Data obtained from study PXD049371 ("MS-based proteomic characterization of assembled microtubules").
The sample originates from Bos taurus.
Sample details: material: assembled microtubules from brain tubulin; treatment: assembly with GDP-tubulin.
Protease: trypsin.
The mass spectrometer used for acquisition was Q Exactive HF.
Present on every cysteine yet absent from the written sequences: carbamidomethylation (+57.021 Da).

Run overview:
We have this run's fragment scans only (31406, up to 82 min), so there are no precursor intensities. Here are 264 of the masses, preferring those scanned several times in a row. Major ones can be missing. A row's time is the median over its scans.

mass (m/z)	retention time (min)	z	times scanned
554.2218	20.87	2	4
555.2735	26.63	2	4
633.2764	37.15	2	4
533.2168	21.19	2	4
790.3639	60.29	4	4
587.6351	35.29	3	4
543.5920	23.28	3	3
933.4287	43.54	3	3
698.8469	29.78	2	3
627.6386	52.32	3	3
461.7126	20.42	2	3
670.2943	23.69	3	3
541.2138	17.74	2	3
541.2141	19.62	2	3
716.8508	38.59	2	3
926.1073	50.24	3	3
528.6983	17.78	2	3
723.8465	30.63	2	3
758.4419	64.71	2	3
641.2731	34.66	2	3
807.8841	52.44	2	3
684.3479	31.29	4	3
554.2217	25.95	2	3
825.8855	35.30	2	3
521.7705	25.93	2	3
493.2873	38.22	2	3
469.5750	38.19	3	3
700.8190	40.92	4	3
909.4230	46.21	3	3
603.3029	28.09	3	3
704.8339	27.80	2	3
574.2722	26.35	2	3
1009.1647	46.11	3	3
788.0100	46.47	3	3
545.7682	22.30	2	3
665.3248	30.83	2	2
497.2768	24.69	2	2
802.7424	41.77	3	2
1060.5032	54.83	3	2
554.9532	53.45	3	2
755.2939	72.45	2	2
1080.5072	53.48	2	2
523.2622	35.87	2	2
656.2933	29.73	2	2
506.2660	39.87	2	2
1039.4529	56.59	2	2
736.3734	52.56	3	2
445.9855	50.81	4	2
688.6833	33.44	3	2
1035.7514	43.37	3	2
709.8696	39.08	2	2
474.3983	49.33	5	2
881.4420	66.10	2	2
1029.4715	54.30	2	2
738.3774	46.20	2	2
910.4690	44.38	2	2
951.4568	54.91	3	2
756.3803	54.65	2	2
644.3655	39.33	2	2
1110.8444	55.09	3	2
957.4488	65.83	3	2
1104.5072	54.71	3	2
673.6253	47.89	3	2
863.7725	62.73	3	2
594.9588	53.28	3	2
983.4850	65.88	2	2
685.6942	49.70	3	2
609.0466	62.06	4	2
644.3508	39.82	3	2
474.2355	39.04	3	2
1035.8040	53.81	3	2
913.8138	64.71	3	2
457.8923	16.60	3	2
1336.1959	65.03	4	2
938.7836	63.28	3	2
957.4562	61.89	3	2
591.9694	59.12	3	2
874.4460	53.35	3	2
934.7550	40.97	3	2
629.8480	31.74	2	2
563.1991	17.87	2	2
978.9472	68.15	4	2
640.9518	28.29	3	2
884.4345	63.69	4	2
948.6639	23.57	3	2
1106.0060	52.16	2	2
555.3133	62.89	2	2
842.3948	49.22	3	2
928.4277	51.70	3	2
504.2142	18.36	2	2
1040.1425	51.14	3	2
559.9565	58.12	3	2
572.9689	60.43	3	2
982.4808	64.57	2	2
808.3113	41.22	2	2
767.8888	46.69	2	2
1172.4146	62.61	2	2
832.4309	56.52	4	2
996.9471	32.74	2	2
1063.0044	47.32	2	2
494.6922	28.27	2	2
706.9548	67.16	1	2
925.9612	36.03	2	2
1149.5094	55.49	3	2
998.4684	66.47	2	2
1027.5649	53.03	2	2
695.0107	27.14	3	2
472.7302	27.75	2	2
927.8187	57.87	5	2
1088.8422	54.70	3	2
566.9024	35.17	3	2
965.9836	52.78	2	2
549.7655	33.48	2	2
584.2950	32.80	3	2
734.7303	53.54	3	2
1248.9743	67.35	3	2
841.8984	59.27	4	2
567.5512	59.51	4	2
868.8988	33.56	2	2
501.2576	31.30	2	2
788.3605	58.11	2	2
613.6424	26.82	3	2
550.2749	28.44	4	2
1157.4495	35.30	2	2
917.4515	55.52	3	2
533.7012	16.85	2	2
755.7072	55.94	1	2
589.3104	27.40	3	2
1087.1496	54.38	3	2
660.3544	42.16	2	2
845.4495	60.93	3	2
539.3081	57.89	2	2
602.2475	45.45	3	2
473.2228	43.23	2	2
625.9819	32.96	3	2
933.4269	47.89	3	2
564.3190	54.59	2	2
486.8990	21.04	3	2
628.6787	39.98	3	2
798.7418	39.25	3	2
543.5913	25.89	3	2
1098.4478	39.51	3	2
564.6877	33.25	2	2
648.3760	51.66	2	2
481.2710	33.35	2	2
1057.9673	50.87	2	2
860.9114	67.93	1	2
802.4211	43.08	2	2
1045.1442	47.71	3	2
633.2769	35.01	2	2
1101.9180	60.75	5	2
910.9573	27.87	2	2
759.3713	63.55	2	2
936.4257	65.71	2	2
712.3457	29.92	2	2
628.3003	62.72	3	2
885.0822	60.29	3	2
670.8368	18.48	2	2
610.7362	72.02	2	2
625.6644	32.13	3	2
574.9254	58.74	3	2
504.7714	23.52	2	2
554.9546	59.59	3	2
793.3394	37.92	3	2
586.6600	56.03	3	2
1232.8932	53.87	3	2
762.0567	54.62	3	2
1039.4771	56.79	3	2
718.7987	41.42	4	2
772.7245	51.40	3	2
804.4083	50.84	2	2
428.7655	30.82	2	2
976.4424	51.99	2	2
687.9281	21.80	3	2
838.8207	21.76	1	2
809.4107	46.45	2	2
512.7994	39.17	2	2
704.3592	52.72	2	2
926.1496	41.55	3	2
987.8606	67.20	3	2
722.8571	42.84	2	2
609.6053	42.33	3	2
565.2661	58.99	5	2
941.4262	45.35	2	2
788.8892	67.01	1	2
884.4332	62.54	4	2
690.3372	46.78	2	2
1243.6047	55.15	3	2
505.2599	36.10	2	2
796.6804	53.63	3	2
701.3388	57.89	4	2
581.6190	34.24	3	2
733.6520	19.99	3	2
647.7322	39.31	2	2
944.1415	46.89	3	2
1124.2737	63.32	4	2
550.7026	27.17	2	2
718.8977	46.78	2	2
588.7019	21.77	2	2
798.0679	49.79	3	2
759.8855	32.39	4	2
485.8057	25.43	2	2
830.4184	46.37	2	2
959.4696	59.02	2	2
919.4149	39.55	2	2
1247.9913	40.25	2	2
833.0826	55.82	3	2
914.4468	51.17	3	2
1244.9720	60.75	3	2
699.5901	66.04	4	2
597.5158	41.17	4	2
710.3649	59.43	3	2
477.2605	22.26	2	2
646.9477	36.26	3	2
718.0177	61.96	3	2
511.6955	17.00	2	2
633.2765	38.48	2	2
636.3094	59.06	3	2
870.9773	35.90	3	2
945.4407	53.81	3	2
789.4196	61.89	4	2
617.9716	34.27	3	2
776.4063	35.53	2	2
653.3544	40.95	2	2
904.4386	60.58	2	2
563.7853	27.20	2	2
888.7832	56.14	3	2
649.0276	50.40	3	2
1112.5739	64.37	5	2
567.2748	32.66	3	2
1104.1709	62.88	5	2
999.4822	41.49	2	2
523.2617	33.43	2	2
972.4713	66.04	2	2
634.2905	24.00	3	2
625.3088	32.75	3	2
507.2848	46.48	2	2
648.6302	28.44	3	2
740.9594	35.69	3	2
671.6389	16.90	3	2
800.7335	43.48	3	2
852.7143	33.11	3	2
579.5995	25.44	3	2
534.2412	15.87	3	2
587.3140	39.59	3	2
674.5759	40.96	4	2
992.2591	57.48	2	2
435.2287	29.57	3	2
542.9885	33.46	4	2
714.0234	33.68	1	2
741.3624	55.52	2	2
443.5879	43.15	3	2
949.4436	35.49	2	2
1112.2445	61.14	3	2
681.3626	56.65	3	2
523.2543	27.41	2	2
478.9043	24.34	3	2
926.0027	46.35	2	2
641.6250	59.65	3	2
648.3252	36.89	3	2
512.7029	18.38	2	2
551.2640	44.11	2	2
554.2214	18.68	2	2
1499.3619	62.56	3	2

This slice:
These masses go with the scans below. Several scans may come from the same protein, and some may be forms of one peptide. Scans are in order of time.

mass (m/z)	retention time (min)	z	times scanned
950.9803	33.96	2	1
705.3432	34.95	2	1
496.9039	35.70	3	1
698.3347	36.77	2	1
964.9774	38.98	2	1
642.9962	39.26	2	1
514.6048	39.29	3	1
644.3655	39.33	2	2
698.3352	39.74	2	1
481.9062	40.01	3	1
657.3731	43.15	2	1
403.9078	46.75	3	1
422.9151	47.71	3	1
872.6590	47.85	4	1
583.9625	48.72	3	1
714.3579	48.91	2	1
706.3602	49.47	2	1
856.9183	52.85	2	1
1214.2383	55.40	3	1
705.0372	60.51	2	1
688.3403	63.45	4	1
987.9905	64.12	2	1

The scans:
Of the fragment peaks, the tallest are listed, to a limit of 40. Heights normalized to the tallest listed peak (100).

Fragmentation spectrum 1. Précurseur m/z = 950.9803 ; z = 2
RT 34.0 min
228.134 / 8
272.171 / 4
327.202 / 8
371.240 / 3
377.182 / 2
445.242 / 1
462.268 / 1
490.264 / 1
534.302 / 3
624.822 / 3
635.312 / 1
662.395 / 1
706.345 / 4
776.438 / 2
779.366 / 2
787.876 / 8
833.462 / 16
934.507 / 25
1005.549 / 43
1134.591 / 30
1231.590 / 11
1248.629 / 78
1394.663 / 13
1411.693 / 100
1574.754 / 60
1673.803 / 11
Proposed sequence: INVYYNEATGNKYVPR - near certain, 99%
Source protein: Tubulin beta-2B chain (TUBB2B, Q6B856)
Peaks accounted for: 272.17 = y2 +PR | 371.24 = y3 +V | 534.30 = y4 +Y | 662.40 = y5 +K | 776.44 = y6 +N | 833.46 = y7 +G | 934.51 = y8 +T | 1005.55 = y9 +A | 1134.59 = y10 +E | 1248.63 = y11 +N | 624.82 = y11++ | 1411.69 = y12 +Y | 706.35 = y12++ | 1574.75 = y13 +Y | 787.88 = y13++ | 1673.80 = y14 +V | 228.13 = b2 +IN | 327.20 = b3 +V | 490.26 = b4 +Y | 1231.59 = y11-NH3 | 1394.66 = y12-NH3 | 779.37 = y13-NH3++ | 635.31 = b5-H2O | 462.27 = a4 | 377.18 = internal NVY

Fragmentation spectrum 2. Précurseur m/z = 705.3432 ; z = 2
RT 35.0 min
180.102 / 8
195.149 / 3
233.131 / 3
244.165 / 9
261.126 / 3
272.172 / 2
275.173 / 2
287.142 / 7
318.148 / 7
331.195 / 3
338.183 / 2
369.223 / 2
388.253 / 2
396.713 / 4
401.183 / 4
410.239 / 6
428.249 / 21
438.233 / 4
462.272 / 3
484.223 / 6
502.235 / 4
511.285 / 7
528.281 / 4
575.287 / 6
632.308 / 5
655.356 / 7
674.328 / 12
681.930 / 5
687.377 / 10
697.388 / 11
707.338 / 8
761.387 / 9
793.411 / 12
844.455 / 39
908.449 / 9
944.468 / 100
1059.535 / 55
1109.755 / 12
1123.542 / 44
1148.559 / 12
Proposed sequence: [Acetyl]-IMNTFSVM[Oxidation]PSPK - very likely, 85%; else another sequence or form - long shot, 15%
Source protein: Tubulin beta-2B chain (TUBB2B, Q6B856) (or a close relative)
Peaks accounted for: 244.17 = y2 +PK | 331.20 = y3 +S | 428.25 = y4 +P | 575.29 = y5 +M[Oxidation] | 761.39 = y7 +SV | 908.45 = y8 +F | 1123.54 = y10 +NT | 287.14 = b2 +[Acetyl]-IM | 401.18 = b3 +N | 502.24 = b4 +T | 410.24 = y4-H2O | 511.29 = y5-CH4SO | 697.39 = y7-CH4SO | 844.46 = y8-CH4SO | 484.22 = b4-H2O

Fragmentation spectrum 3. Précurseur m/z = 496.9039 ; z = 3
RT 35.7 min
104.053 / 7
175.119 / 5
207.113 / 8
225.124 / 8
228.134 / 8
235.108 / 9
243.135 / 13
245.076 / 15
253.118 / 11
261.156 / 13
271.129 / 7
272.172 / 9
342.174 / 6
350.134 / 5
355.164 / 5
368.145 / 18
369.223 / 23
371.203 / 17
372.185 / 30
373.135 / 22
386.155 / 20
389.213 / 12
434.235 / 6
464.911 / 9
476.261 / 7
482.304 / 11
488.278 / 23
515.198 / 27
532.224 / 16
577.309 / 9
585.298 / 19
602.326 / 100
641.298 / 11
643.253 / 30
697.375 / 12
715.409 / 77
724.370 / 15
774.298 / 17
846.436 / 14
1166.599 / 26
Proposed sequence: [Acetyl]-EVDEQMLNVQNK - very likely, 90%
Source protein: Tubulin beta-2B chain (TUBB2B, Q6B856) (or a close relative)
Peaks accounted for: 261.16 = y2 +NK | 389.21 = y3 +Q | 488.28 = y4 +V | 602.33 = y5 +N | 715.41 = y6 +L | 271.13 = b2 +[Acetyl]-EV | 386.16 = b3 +D | 515.20 = b4 +E | 643.25 = b5 +Q | 774.30 = b6 +M | 371.20 = y3-H2O | 372.19 = y3-NH3 | 585.30 = y5-NH3 | 253.12 = b2-H2O | 368.15 = b3-H2O | 243.14 = a2 | 228.13 = internal LN | 245.08 = internal DE | 342.17 = internal NVQ | 373.14 = internal DEQ | 104.05 = imm. M

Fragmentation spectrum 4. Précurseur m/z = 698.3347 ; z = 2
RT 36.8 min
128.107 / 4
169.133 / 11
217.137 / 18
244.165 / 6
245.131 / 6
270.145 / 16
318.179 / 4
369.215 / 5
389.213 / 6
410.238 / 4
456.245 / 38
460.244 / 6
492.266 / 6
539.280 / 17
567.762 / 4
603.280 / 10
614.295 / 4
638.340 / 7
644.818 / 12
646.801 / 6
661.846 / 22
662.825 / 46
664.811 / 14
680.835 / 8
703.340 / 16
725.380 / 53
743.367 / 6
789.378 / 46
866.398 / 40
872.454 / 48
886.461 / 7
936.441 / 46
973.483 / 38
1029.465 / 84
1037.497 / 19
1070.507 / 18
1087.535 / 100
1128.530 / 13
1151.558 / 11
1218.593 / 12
Proposed sequence: IMNTFSVM[Oxidation]PS[Formyl]PK - very likely, 85%; else another sequence or form - long shot, 15%
Source protein: Tubulin beta-2B chain (TUBB2B, Q6B856) (or a close relative)
Peaks accounted for: 244.17 = y2 +PK | 456.25 = y4 +PS[Formyl] | 603.28 = y5 +M[Oxidation] | 789.38 = y7 +SV | 936.44 = y8 +F | 245.13 = b2 +IM | 539.28 = y5-CH4SO | 725.38 = y7-CH4SO | 872.45 = y8-CH4SO | 1087.54 = y10-CH4SO | 567.76 = y10-NH3++ | 973.48 = b9-CH4SO | 217.14 = a2

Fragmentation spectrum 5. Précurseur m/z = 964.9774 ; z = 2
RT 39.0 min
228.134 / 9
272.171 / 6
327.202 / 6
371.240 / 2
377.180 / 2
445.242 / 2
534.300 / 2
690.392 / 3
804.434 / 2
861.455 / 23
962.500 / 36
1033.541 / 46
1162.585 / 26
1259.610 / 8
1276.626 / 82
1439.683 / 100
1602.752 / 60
Compared with scan 1, this peptide measures about 27.99 Da heavier. The peaks in common include that scan's b2, b3, y2, y3 and y4. Shifted by that mass: that scan's y5 to 690.39, y6 to 804.43, y7 to 861.46, y8 to 962.50, y9 to 1033.54.
Proposed sequence: INVYYNEATGNK[Formyl]YVPR - very likely, 90%
Source protein: Tubulin beta-2B chain (TUBB2B, Q6B856)
Peaks accounted for: 272.17 = y2 +PR | 371.24 = y3 +V | 534.30 = y4 +Y | 690.39 = y5 +K[Formyl] | 804.43 = y6 +N | 861.46 = y7 +G | 962.50 = y8 +T | 1033.54 = y9 +A | 1162.59 = y10 +E | 1276.63 = y11 +N | 1439.68 = y12 +Y | 1602.75 = y13 +Y | 228.13 = b2 +IN | 327.20 = b3 +V | 1259.61 = y11-NH3 | 377.18 = internal NVY

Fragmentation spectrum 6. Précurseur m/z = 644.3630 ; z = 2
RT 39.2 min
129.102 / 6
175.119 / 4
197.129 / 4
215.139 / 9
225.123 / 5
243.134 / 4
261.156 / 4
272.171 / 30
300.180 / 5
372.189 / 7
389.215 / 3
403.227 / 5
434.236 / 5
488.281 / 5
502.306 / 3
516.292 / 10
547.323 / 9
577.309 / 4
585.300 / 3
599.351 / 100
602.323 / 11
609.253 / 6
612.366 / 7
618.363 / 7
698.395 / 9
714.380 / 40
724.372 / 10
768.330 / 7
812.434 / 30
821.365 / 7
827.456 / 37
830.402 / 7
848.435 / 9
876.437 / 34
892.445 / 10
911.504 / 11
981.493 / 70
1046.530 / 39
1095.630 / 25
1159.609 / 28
Proposed sequence: KLAVNM[Oxidation]VPFPR - likely, 70%; else another sequence or form - long shot, 30%
Source protein: Tubulin beta-2B chain (TUBB2B, Q6B856) (or a close relative), if the peptide is right
Peaks accounted for: 175.12 = y1 +R | 272.17 = y2 +P | 516.29 = y4 +PF | 876.44 = y7 +NM[Oxidation]V | 698.40 = y6-CH4SO | 812.43 = y7-CH4SO | 911.50 = y8-CH4SO | 1095.63 = y10-CH4SO | 612.37 = precursor-CH4SO++

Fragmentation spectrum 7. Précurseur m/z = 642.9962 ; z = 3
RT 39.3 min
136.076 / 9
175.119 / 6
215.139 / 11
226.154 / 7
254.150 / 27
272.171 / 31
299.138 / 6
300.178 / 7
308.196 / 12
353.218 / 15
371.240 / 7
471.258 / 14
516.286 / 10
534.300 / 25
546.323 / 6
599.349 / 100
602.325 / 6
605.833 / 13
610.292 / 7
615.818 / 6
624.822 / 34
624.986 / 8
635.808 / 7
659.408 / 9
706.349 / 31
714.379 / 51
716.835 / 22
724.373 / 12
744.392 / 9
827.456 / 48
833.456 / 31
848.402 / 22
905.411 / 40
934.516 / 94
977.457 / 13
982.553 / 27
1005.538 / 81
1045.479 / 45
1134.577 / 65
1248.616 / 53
Compared with scan 1, this peptide measures about 26.02 Da heavier. Recurring here: that scan's y4, y7, y8, y9, y10, y11, y11++ and y12++. Shifted by that mass: scan 1's b2 to 254.15, b3 to 353.22, b4 to 516.29.
Proposed sequence: [Delta:H(2)C(2)]-INVYYNEATGNKYVPR - very likely, 85%; else another sequence or form - long shot, 15%
Source protein: Tubulin beta-2B chain (TUBB2B, Q6B856)
Peaks accounted for: 175.12 = y1 +R | 272.17 = y2 +P | 371.24 = y3 +V | 534.30 = y4 +Y | 833.46 = y7 +GNK | 934.52 = y8 +T | 1005.54 = y9 +A | 1134.58 = y10 +E | 1248.62 = y11 +N | 624.82 = y11++ | 706.35 = y12++ +Y | 254.15 = b2 +[Delta:H(2)C(2)]-IN | 353.22 = b3 +V | 516.29 = b4 +Y | 615.82 = y11-H2O++ | 905.41 = b7-NH3 | 226.15 = a2 | 136.08 = imm. Y

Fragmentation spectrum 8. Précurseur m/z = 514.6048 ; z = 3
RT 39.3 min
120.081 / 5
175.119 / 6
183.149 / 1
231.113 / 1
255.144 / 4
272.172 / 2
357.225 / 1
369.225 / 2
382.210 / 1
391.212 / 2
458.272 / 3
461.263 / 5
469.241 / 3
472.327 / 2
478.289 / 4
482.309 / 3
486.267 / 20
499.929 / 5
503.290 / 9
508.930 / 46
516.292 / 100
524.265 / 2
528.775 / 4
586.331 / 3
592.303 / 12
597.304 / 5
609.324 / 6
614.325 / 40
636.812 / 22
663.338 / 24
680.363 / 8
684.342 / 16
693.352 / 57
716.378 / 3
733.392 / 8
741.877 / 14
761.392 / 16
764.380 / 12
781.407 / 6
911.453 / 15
Proposed sequence: RISEQFTAMFRR - near certain, 99%
Source protein: Tubulin beta-2B chain (TUBB2B, Q6B856) (or a close relative)
Peaks accounted for: 175.12 = y1 +R | 478.29 = y3 +FR | 609.32 = y4 +M | 680.36 = y5 +A | 781.41 = y6 +T | 391.21 = y6++ | 528.78 = y8++ +QF | 636.81 = y10++ +SE | 693.35 = y11++ +I | 357.23 = b3 +RIS | 486.27 = b4 +E | 614.33 = b5 +Q | 761.39 = b6 +F | 684.34 = b11++ | 461.26 = y3-NH3 | 592.30 = y4-NH3 | 663.34 = y5-NH3 | 764.38 = y6-NH3 | 382.21 = y6-H2O++ | 911.45 = y7-NH3 | 469.24 = b4-NH3 | 597.30 = b5-NH3 | 458.27 = a4 | 586.33 = a5 | 508.93 = precursor-NH3+++ | 120.08 = imm. F

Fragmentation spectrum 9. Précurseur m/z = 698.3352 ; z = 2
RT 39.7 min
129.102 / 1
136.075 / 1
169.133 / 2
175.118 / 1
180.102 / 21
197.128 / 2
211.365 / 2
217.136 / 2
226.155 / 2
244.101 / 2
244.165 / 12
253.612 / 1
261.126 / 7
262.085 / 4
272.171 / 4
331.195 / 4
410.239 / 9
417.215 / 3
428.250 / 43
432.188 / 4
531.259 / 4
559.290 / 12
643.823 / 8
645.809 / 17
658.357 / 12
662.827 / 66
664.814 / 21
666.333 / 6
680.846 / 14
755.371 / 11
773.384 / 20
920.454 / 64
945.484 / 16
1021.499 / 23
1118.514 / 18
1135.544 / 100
Relative to scan 2, the neutral mass is about 14.02 Da lighter. Recurring here: scan 2's y2, y3 and y4.
Proposed sequence: IM[Oxidation]NTFS[Formyl]VMPSPK - very likely, 90%
Source protein: Tubulin beta-2B chain (TUBB2B, Q6B856) (or a close relative)
Peaks accounted for: 244.17 = y2 +PK | 331.20 = y3 +S | 428.25 = y4 +P | 559.29 = y5 +M | 658.36 = y6 +V | 773.38 = y7 +S[Formyl] | 920.45 = y8 +F | 1021.50 = y9 +T | 1135.54 = y10 +N | 261.13 = b2 +IM[Oxidation] | 129.10 = y1-H2O | 226.16 = y2-H2O | 410.24 = y4-H2O | 755.37 = y7-H2O | 1118.51 = y10-NH3 | 197.13 = b2-CH4SO | 666.33 = precursor-CH4SO++ | 262.09 = internal M[Oxidation]N

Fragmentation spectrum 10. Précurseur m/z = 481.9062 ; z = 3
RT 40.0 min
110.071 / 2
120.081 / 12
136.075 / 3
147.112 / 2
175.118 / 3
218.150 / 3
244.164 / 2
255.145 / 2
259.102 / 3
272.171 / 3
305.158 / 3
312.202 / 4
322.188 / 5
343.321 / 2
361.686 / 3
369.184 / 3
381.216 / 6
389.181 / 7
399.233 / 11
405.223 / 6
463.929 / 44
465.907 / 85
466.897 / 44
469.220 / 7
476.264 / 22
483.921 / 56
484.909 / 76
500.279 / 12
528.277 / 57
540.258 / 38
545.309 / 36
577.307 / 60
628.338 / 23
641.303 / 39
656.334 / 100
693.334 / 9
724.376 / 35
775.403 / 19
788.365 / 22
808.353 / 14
Proposed sequence: [Acetyl]-RISEQFTAM[Oxidation]FR - very likely, 85%; else another sequence or form - long shot, 15%
Source protein: Tubulin beta-2B chain (TUBB2B, Q6B856) (or a close relative)
Peaks accounted for: 175.12 = y1 +R | 322.19 = y2 +F | 469.22 = y3 +M[Oxidation] | 540.26 = y4 +A | 641.30 = y5 +T | 788.37 = y6 +F | 312.20 = b2 +[Acetyl]-RI | 399.23 = b3 +S | 528.28 = b4 +E | 656.33 = b5 +Q | 305.16 = y2-NH3 | 405.22 = y3-CH4SO | 577.31 = y5-CH4SO | 724.38 = y6-CH4SO | 500.28 = a4 | 628.34 = a5 | 120.08 = imm. F

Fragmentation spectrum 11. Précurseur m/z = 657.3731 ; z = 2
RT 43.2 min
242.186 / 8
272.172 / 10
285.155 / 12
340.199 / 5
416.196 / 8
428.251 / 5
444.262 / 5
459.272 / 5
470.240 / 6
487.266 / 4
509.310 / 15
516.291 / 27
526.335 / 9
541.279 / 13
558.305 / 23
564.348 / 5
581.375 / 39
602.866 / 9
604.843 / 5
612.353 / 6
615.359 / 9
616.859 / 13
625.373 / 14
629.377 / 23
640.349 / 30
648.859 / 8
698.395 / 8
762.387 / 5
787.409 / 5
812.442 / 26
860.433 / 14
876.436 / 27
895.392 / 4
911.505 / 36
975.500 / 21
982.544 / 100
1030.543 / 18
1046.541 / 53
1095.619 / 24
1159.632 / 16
Proposed sequence: [Delta:H(2)C(2)]-KLAVNM[Oxidation]VPFPR - very likely, 85%; else another sequence or form - long shot, 15%
Source protein: Tubulin beta-2B chain (TUBB2B, Q6B856) (or a close relative)
Peaks accounted for: 272.17 = y2 +PR | 516.29 = y4 +PF | 615.36 = y5 +V | 762.39 = y6 +M[Oxidation] | 876.44 = y7 +N | 975.50 = y8 +V | 1046.54 = y9 +A | 1159.63 = y10 +L | 698.40 = y6-CH4SO | 812.44 = y7-CH4SO | 911.51 = y8-CH4SO | 982.54 = y9-CH4SO | 625.37 = precursor-CH4SO++ | 648.86 = precursor-NH3++ | 285.16 = internal AVN

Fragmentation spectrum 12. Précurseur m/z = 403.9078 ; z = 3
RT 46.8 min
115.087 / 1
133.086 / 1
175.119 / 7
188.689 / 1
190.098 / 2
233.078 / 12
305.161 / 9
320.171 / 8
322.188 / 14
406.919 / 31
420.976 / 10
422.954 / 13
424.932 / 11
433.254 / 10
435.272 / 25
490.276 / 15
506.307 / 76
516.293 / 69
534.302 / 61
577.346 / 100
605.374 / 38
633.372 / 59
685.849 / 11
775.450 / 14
Proposed sequence: RYLTVAAIFR - near certain, 99%
Source protein: Tubulin beta-2B chain (TUBB2B, Q6B856)
Peaks accounted for: 175.12 = y1 +R | 322.19 = y2 +F | 435.27 = y3 +I | 506.31 = y4 +A | 577.35 = y5 +A | 320.17 = b2 +RY | 433.25 = b3 +L | 534.30 = b4 +T | 633.37 = b5 +V | 775.45 = b7 +AA | 305.16 = y2-NH3 | 516.29 = b4-H2O | 605.37 = a5

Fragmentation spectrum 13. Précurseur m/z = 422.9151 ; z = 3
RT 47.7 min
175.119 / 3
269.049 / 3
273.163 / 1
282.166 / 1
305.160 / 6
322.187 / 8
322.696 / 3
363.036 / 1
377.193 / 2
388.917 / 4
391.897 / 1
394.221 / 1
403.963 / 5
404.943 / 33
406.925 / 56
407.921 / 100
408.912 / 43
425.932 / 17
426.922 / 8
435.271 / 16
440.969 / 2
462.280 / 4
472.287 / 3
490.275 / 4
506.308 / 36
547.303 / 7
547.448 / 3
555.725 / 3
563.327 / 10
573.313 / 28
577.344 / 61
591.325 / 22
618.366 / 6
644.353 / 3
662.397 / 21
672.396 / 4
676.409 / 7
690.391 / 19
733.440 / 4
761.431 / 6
Against scan 12, the neutral mass is about 57.02 Da heavier. The peaks in common include that scan's y1, y2, y3, y4 and y5. Shifted by that mass: that scan's b2 to 377.19 (b3 here), b3 to 490.28 (b4 here), b4 to 591.33 (b5 here), b5 to 690.39 (b6 here).
Proposed sequence: GRYLTVAAIFR - near certain, 99%
Source protein: Tubulin beta-2B chain (TUBB2B, Q6B856)
Peaks accounted for: 175.12 = y1 +R | 322.19 = y2 +F | 435.27 = y3 +I | 506.31 = y4 +A | 577.34 = y5 +A | 676.41 = y6 +V | 377.19 = b3 +GRY | 490.28 = b4 +L | 591.33 = b5 +T | 690.39 = b6 +V | 761.43 = b7 +A | 305.16 = y2-NH3 | 573.31 = b5-H2O | 462.28 = a4 | 563.33 = a5 | 662.40 = a6

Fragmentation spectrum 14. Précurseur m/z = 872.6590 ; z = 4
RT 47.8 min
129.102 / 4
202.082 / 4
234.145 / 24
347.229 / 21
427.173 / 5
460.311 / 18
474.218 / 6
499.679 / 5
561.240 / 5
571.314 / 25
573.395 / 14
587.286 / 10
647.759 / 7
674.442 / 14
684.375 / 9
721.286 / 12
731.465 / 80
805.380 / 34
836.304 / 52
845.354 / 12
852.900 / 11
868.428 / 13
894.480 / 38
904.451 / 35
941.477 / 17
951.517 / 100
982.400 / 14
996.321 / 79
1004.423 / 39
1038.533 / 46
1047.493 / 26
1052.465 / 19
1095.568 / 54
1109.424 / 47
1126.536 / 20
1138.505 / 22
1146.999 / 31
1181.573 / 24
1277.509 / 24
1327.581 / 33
Proposed sequence: KESESCDCLQGFQLTHSLGGGTGSGM[Dioxidation]GTLLISK - very likely, 85%; else another sequence or form - long shot, 15%
Source protein: Tubulin beta-2B chain (TUBB2B, Q6B856)
Peaks accounted for: 234.15 = y2 +SK | 347.23 = y3 +I | 460.31 = y4 +L | 573.40 = y5 +L | 674.44 = y6 +T | 731.47 = y7 +G | 894.48 = y8 +M[Dioxidation] | 951.52 = y9 +G | 1038.53 = y10 +S | 1095.57 = y11 +G | 474.22 = b4 | 721.29 = b6 +SC | 836.30 = b7 +D | 996.32 = b8 +C | 1109.42 = b9 +L | 647.76 = b11++ +QG | 1004.42 = b17++ | 129.10 = y1-H2O | 1181.57 = y24-NH3++ | 1052.47 = b18-NH3++ | 202.08 = internal GSG

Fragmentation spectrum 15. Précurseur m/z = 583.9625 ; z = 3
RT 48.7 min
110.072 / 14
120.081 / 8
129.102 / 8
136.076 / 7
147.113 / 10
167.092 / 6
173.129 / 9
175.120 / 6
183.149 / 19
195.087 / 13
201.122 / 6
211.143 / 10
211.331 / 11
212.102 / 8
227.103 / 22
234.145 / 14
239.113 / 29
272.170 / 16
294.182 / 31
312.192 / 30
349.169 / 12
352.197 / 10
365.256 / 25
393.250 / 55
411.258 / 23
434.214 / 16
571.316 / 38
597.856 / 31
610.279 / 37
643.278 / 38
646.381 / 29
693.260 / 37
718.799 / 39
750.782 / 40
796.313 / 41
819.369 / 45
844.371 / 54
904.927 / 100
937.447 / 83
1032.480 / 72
Proposed sequence: [Delta:H(2)C(2)]-ALTVPELTQQM[Oxidation]FDSK - very likely, 90%
Source protein: Tubulin beta-2B chain (TUBB2B, Q6B856)
Peaks accounted for: 147.11 = y1 +K | 234.15 = y2 +S | 349.17 = y3 +D | 643.28 = y5 +M[Oxidation]F | 211.14 = b2 +[Delta:H(2)C(2)]-AL | 312.19 = b3 +T | 411.26 = b4 +V | 129.10 = y1-H2O | 294.18 = b3-H2O | 393.25 = b4-H2O | 183.15 = a2 | 120.08 = imm. F

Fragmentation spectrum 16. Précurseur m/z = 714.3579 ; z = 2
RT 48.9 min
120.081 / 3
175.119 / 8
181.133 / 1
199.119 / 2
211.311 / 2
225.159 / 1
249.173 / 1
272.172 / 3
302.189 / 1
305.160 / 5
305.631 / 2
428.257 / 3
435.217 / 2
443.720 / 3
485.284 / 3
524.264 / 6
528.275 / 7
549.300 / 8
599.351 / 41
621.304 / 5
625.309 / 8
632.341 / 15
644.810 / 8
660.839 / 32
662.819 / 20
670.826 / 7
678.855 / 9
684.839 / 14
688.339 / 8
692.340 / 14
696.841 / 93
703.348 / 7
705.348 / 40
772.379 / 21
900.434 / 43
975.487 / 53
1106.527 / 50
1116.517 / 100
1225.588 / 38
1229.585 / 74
Relative to scan 10, this peptide measures about 16.00 Da lighter. Shared peaks include scan 10's b4 and y1. Moved by the same mass: that scan's y4 to 524.26, y5 to 625.31, y6 to 772.38.
Proposed sequence: [Acetyl]-RISEQFTAMFR - very likely, 90%
Source protein: Tubulin beta-2B chain (TUBB2B, Q6B856) (or a close relative)
Peaks accounted for: 175.12 = y1 +R | 524.26 = y4 +AMF | 625.31 = y5 +T | 772.38 = y6 +F | 900.43 = y7 +Q | 1116.52 = y9 +SE | 1229.59 = y10 +I | 199.12 = b1 +[Acetyl]-R | 528.28 = b4 +ISE | 975.49 = b8 | 1106.53 = b9 +M | 305.16 = y2-NH3 | 435.22 = y3-H2O | 443.72 = b7-H2O++ | 705.35 = precursor-H2O++ | 120.08 = imm. F

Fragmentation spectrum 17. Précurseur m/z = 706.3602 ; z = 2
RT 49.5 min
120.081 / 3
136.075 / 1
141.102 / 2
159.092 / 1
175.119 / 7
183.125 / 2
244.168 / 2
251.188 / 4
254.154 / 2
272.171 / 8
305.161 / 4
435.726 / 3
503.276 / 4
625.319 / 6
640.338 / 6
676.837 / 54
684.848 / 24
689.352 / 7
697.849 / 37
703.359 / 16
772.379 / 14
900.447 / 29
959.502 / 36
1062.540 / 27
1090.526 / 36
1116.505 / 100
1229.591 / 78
Relative to scan 16, this peptide measures about 16.00 Da lighter. Recurring here: that scan's y1, y5, y6, y7, y9 and y10. Moved by the same mass: scan 16's b1 to 183.13, b8 to 959.50, b9 to 1090.53.
Proposed sequence: [Delta:H(2)C(2)]-RISEQFTAMFR - very likely, 90%
Source protein: Tubulin beta-2B chain (TUBB2B, Q6B856) (or a close relative)
Peaks accounted for: 175.12 = y1 +R | 625.32 = y5 | 772.38 = y6 +F | 900.45 = y7 +Q | 1116.51 = y9 +SE | 1229.59 = y10 +I | 183.13 = b1 +[Delta:H(2)C(2)]-R | 640.34 = b5 | 959.50 = b8 +FTA | 1090.53 = b9 +M | 305.16 = y2-NH3 | 435.73 = b7-H2O++ | 1062.54 = a9 | 697.85 = precursor-NH3++ | 120.08 = imm. F

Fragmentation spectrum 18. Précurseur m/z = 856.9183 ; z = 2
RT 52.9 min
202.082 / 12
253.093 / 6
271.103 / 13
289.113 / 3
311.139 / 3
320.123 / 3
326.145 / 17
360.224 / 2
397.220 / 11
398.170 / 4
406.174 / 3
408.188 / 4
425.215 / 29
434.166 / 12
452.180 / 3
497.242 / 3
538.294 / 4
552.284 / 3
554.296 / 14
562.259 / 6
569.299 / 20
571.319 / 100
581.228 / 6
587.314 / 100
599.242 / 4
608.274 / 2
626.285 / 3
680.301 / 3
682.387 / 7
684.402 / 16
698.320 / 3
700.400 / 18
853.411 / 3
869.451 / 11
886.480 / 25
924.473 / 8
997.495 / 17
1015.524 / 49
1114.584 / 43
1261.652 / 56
Proposed sequence: NSSYFVEW[Oxidation]IPNNVK - toss-up, 60%; else NSSYFVEWIP[Oxidation]NNVK - long shot, 10%; else another sequence or form - long shot, 30%
These differ only in where the modification sits.
Source protein: Tubulin beta-2B chain (TUBB2B, Q6B856) (or a close relative), if the peptide is right
Peaks accounted for (best match): 360.22 = y3 +NVK | 571.32 = y5 +PN | 684.40 = y6 +I | 886.48 = y7 +W[Oxidation] | 1015.52 = y8 +E | 1114.58 = y9 +V | 1261.65 = y10 +F | 202.08 = b2 +NS | 289.11 = b3 +S | 452.18 = b4 +Y | 599.24 = b5 +F | 698.32 = b6 +V | 554.30 = y5-NH3 | 869.45 = y7-NH3 | 997.50 = y8-H2O | 271.10 = b3-H2O | 434.17 = b4-H2O | 581.23 = b5-H2O | 680.30 = b6-H2O | 311.14 = internal YF | 326.15 = internal PNN | 398.17 = internal SYF | 425.22 = internal PNNV | 497.24 = internal SYFV

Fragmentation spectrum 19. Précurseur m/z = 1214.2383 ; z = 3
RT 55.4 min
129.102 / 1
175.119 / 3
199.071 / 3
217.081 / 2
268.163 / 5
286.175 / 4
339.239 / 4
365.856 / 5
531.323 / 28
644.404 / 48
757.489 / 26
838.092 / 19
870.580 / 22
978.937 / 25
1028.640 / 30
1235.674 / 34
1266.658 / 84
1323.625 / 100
Proposed sequence: ESESCDCLQGFQLTHSLGGGTGSGM[Oxidation]GTLLISK[Formyl]IR - toss-up, 40%; else another sequence or form - toss-up, 60%
Source protein: Tubulin beta-2B chain (TUBB2B, Q6B856), if the peptide is right
Peaks accounted for: 175.12 = y1 +R | 531.32 = y4 +SK[Formyl]I | 644.40 = y5 +I | 757.49 = y6 +L | 870.58 = y7 +L | 1028.64 = y9 +GT | 1266.66 = y25++ | 217.08 = b2 +ES | 199.07 = b2-H2O

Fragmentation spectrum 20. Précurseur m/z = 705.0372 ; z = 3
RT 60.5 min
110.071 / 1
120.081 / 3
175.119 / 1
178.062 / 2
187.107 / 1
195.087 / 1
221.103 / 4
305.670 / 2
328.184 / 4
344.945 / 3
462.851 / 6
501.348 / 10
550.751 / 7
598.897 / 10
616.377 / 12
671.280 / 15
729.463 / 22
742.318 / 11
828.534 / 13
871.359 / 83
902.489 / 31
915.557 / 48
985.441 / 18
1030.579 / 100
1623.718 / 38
Proposed sequence: [Delta:H(2)C(2)]-GHYTEGAELVDSVLDVVRK - likely, 80%; else another sequence or form - long shot, 20%
Source protein: Tubulin beta-2B chain (TUBB2B, Q6B856) (or a close relative), if the peptide is right
Peaks accounted for: 501.35 = y4 | 616.38 = y5 +D | 729.46 = y6 +L | 828.53 = y7 +V | 915.56 = y8 +S | 1030.58 = y9 +D | 221.10 = b2 +[Delta:H(2)C(2)]-GH | 671.28 = b6 | 742.32 = b7 +A | 871.36 = b8 +E | 187.11 = internal SV | 328.18 = internal LVD | 110.07 = imm. H

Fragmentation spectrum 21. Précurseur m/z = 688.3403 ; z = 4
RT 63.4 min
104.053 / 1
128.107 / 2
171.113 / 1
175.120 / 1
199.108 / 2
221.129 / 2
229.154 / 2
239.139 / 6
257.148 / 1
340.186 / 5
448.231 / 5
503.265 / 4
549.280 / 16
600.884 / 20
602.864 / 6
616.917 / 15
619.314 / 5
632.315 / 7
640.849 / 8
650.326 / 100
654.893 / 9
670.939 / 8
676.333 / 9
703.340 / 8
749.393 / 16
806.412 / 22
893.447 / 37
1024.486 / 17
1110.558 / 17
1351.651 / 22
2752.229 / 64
Proposed sequence: [Acetyl]-LTTPTYGDLNHLVSATMSGVTTCLR - very likely, 90%
Source protein: Tubulin beta-2B chain (TUBB2B, Q6B856) (or a close relative)
Peaks accounted for: 175.12 = y1 +R | 448.23 = y3 +CL | 549.28 = y4 +T | 650.33 = y5 +T | 749.39 = y6 +V | 806.41 = y7 +G | 893.45 = y8 +S | 1024.49 = y9 +M | 257.15 = b2 +[Acetyl]-LT | 632.32 = y5-H2O | 239.14 = b2-H2O | 340.19 = b3-H2O | 1351.65 = b12-NH3 | 676.33 = b12-NH3++ | 128.11 = a1 | 229.15 = a2 | 171.11 = internal TP-CO | 199.11 = internal TP | 104.05 = imm. M

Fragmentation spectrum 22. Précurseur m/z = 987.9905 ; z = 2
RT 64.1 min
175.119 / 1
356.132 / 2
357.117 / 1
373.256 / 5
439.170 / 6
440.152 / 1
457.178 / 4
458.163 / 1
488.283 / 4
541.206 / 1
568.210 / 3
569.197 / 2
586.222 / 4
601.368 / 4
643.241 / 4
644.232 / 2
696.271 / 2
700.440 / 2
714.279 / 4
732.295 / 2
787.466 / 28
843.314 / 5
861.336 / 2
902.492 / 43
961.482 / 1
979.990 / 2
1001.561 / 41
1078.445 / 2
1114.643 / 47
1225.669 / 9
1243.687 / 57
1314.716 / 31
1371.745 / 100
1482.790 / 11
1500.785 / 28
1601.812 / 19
Proposed sequence: GH[Oxidation]YTEGAELVDSVLDVVR - likely, 70%; else another sequence or form - long shot, 30%
Source protein: Tubulin beta-2B chain (TUBB2B, Q6B856) (or a close relative), if the peptide is right
Peaks accounted for: 175.12 = y1 +R | 373.26 = y3 +VV | 488.28 = y4 +D | 601.37 = y5 +L | 700.44 = y6 +V | 787.47 = y7 +S | 902.49 = y8 +D | 1001.56 = y9 +V | 1114.64 = y10 +L | 1243.69 = y11 +E | 1314.72 = y12 +A | 1371.75 = y13 +G | 1500.79 = y14 +E | 732.30 = b7 | 861.34 = b8 +E | 1225.67 = y11-H2O | 1482.79 = y14-H2O | 356.13 = b3-H2O | 457.18 = b4-H2O | 586.22 = b5-H2O | 643.24 = b6-H2O | 714.28 = b7-H2O

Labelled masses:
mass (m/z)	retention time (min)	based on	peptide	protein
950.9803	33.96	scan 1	INVYYNEATGNKYVPR	TUBB2B
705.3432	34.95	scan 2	[Acetyl]-IMNTFSVM[Oxidation]PSPK	TUBB2B (or a close relative)
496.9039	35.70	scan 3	[Acetyl]-EVDEQMLNVQNK	TUBB2B (or a close relative)
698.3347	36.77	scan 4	IMNTFSVM[Oxidation]PS[Formyl]PK	TUBB2B (or a close relative)
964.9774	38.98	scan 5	INVYYNEATGNK[Formyl]YVPR	TUBB2B
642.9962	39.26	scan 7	[Delta:H(2)C(2)]-INVYYNEATGNKYVPR	TUBB2B
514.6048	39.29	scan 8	RISEQFTAMFRR	TUBB2B (or a close relative)
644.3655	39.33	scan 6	KLAVNM[Oxidation]VPFPR (uncertain)	TUBB2B (or a close relative), if the peptide is right
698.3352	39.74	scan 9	IM[Oxidation]NTFS[Formyl]VMPSPK	TUBB2B (or a close relative)
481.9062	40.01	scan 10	[Acetyl]-RISEQFTAM[Oxidation]FR	TUBB2B (or a close relative)
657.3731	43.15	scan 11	[Delta:H(2)C(2)]-KLAVNM[Oxidation]VPFPR	TUBB2B (or a close relative)
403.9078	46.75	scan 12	RYLTVAAIFR	TUBB2B
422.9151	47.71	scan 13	GRYLTVAAIFR	TUBB2B
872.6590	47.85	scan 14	KESESCDCLQGFQLTHSLGGGTGSGM[Dioxidation]GTLLISK	TUBB2B
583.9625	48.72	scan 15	[Delta:H(2)C(2)]-ALTVPELTQQM[Oxidation]FDSK	TUBB2B
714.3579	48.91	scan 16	[Acetyl]-RISEQFTAMFR	TUBB2B (or a close relative)
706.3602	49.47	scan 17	[Delta:H(2)C(2)]-RISEQFTAMFR	TUBB2B (or a close relative)
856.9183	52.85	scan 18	NSSYFVEW[Oxidation]IPNNVK (uncertain)	TUBB2B (or a close relative), if the peptide is right
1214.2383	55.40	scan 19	ESESCDCLQGFQLTHSLGGGTGSGM[Oxidation]GTLLISK[Formyl]IR (only a guess)	TUBB2B, if the peptide is right
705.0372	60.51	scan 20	[Delta:H(2)C(2)]-GHYTEGAELVDSVLDVVRK (uncertain)	TUBB2B (or a close relative), if the peptide is right
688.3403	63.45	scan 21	[Acetyl]-LTTPTYGDLNHLVSATMSGVTTCLR	TUBB2B (or a close relative)
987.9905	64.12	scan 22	GH[Oxidation]YTEGAELVDSVLDVVR (uncertain)	TUBB2B (or a close relative), if the peptide is right

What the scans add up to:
- Scans 1, 2, 3, 4, 5, 7, 8, 9, 10, 11, 12, 13, 14, 15, 16, 17 and 21: 11 peptides of Tubulin beta-2B chain (TUBB2B, Q6B856). These scans cover residues 47-62, 122-154, 163-174, 217-241, 252-262, 283-297, 308-318, 325-336 and 380-391 of its 445 residues. 6 of the peptides could also come from a close relative. Scans 6, 18, 19, 20 and 22 may belong here too.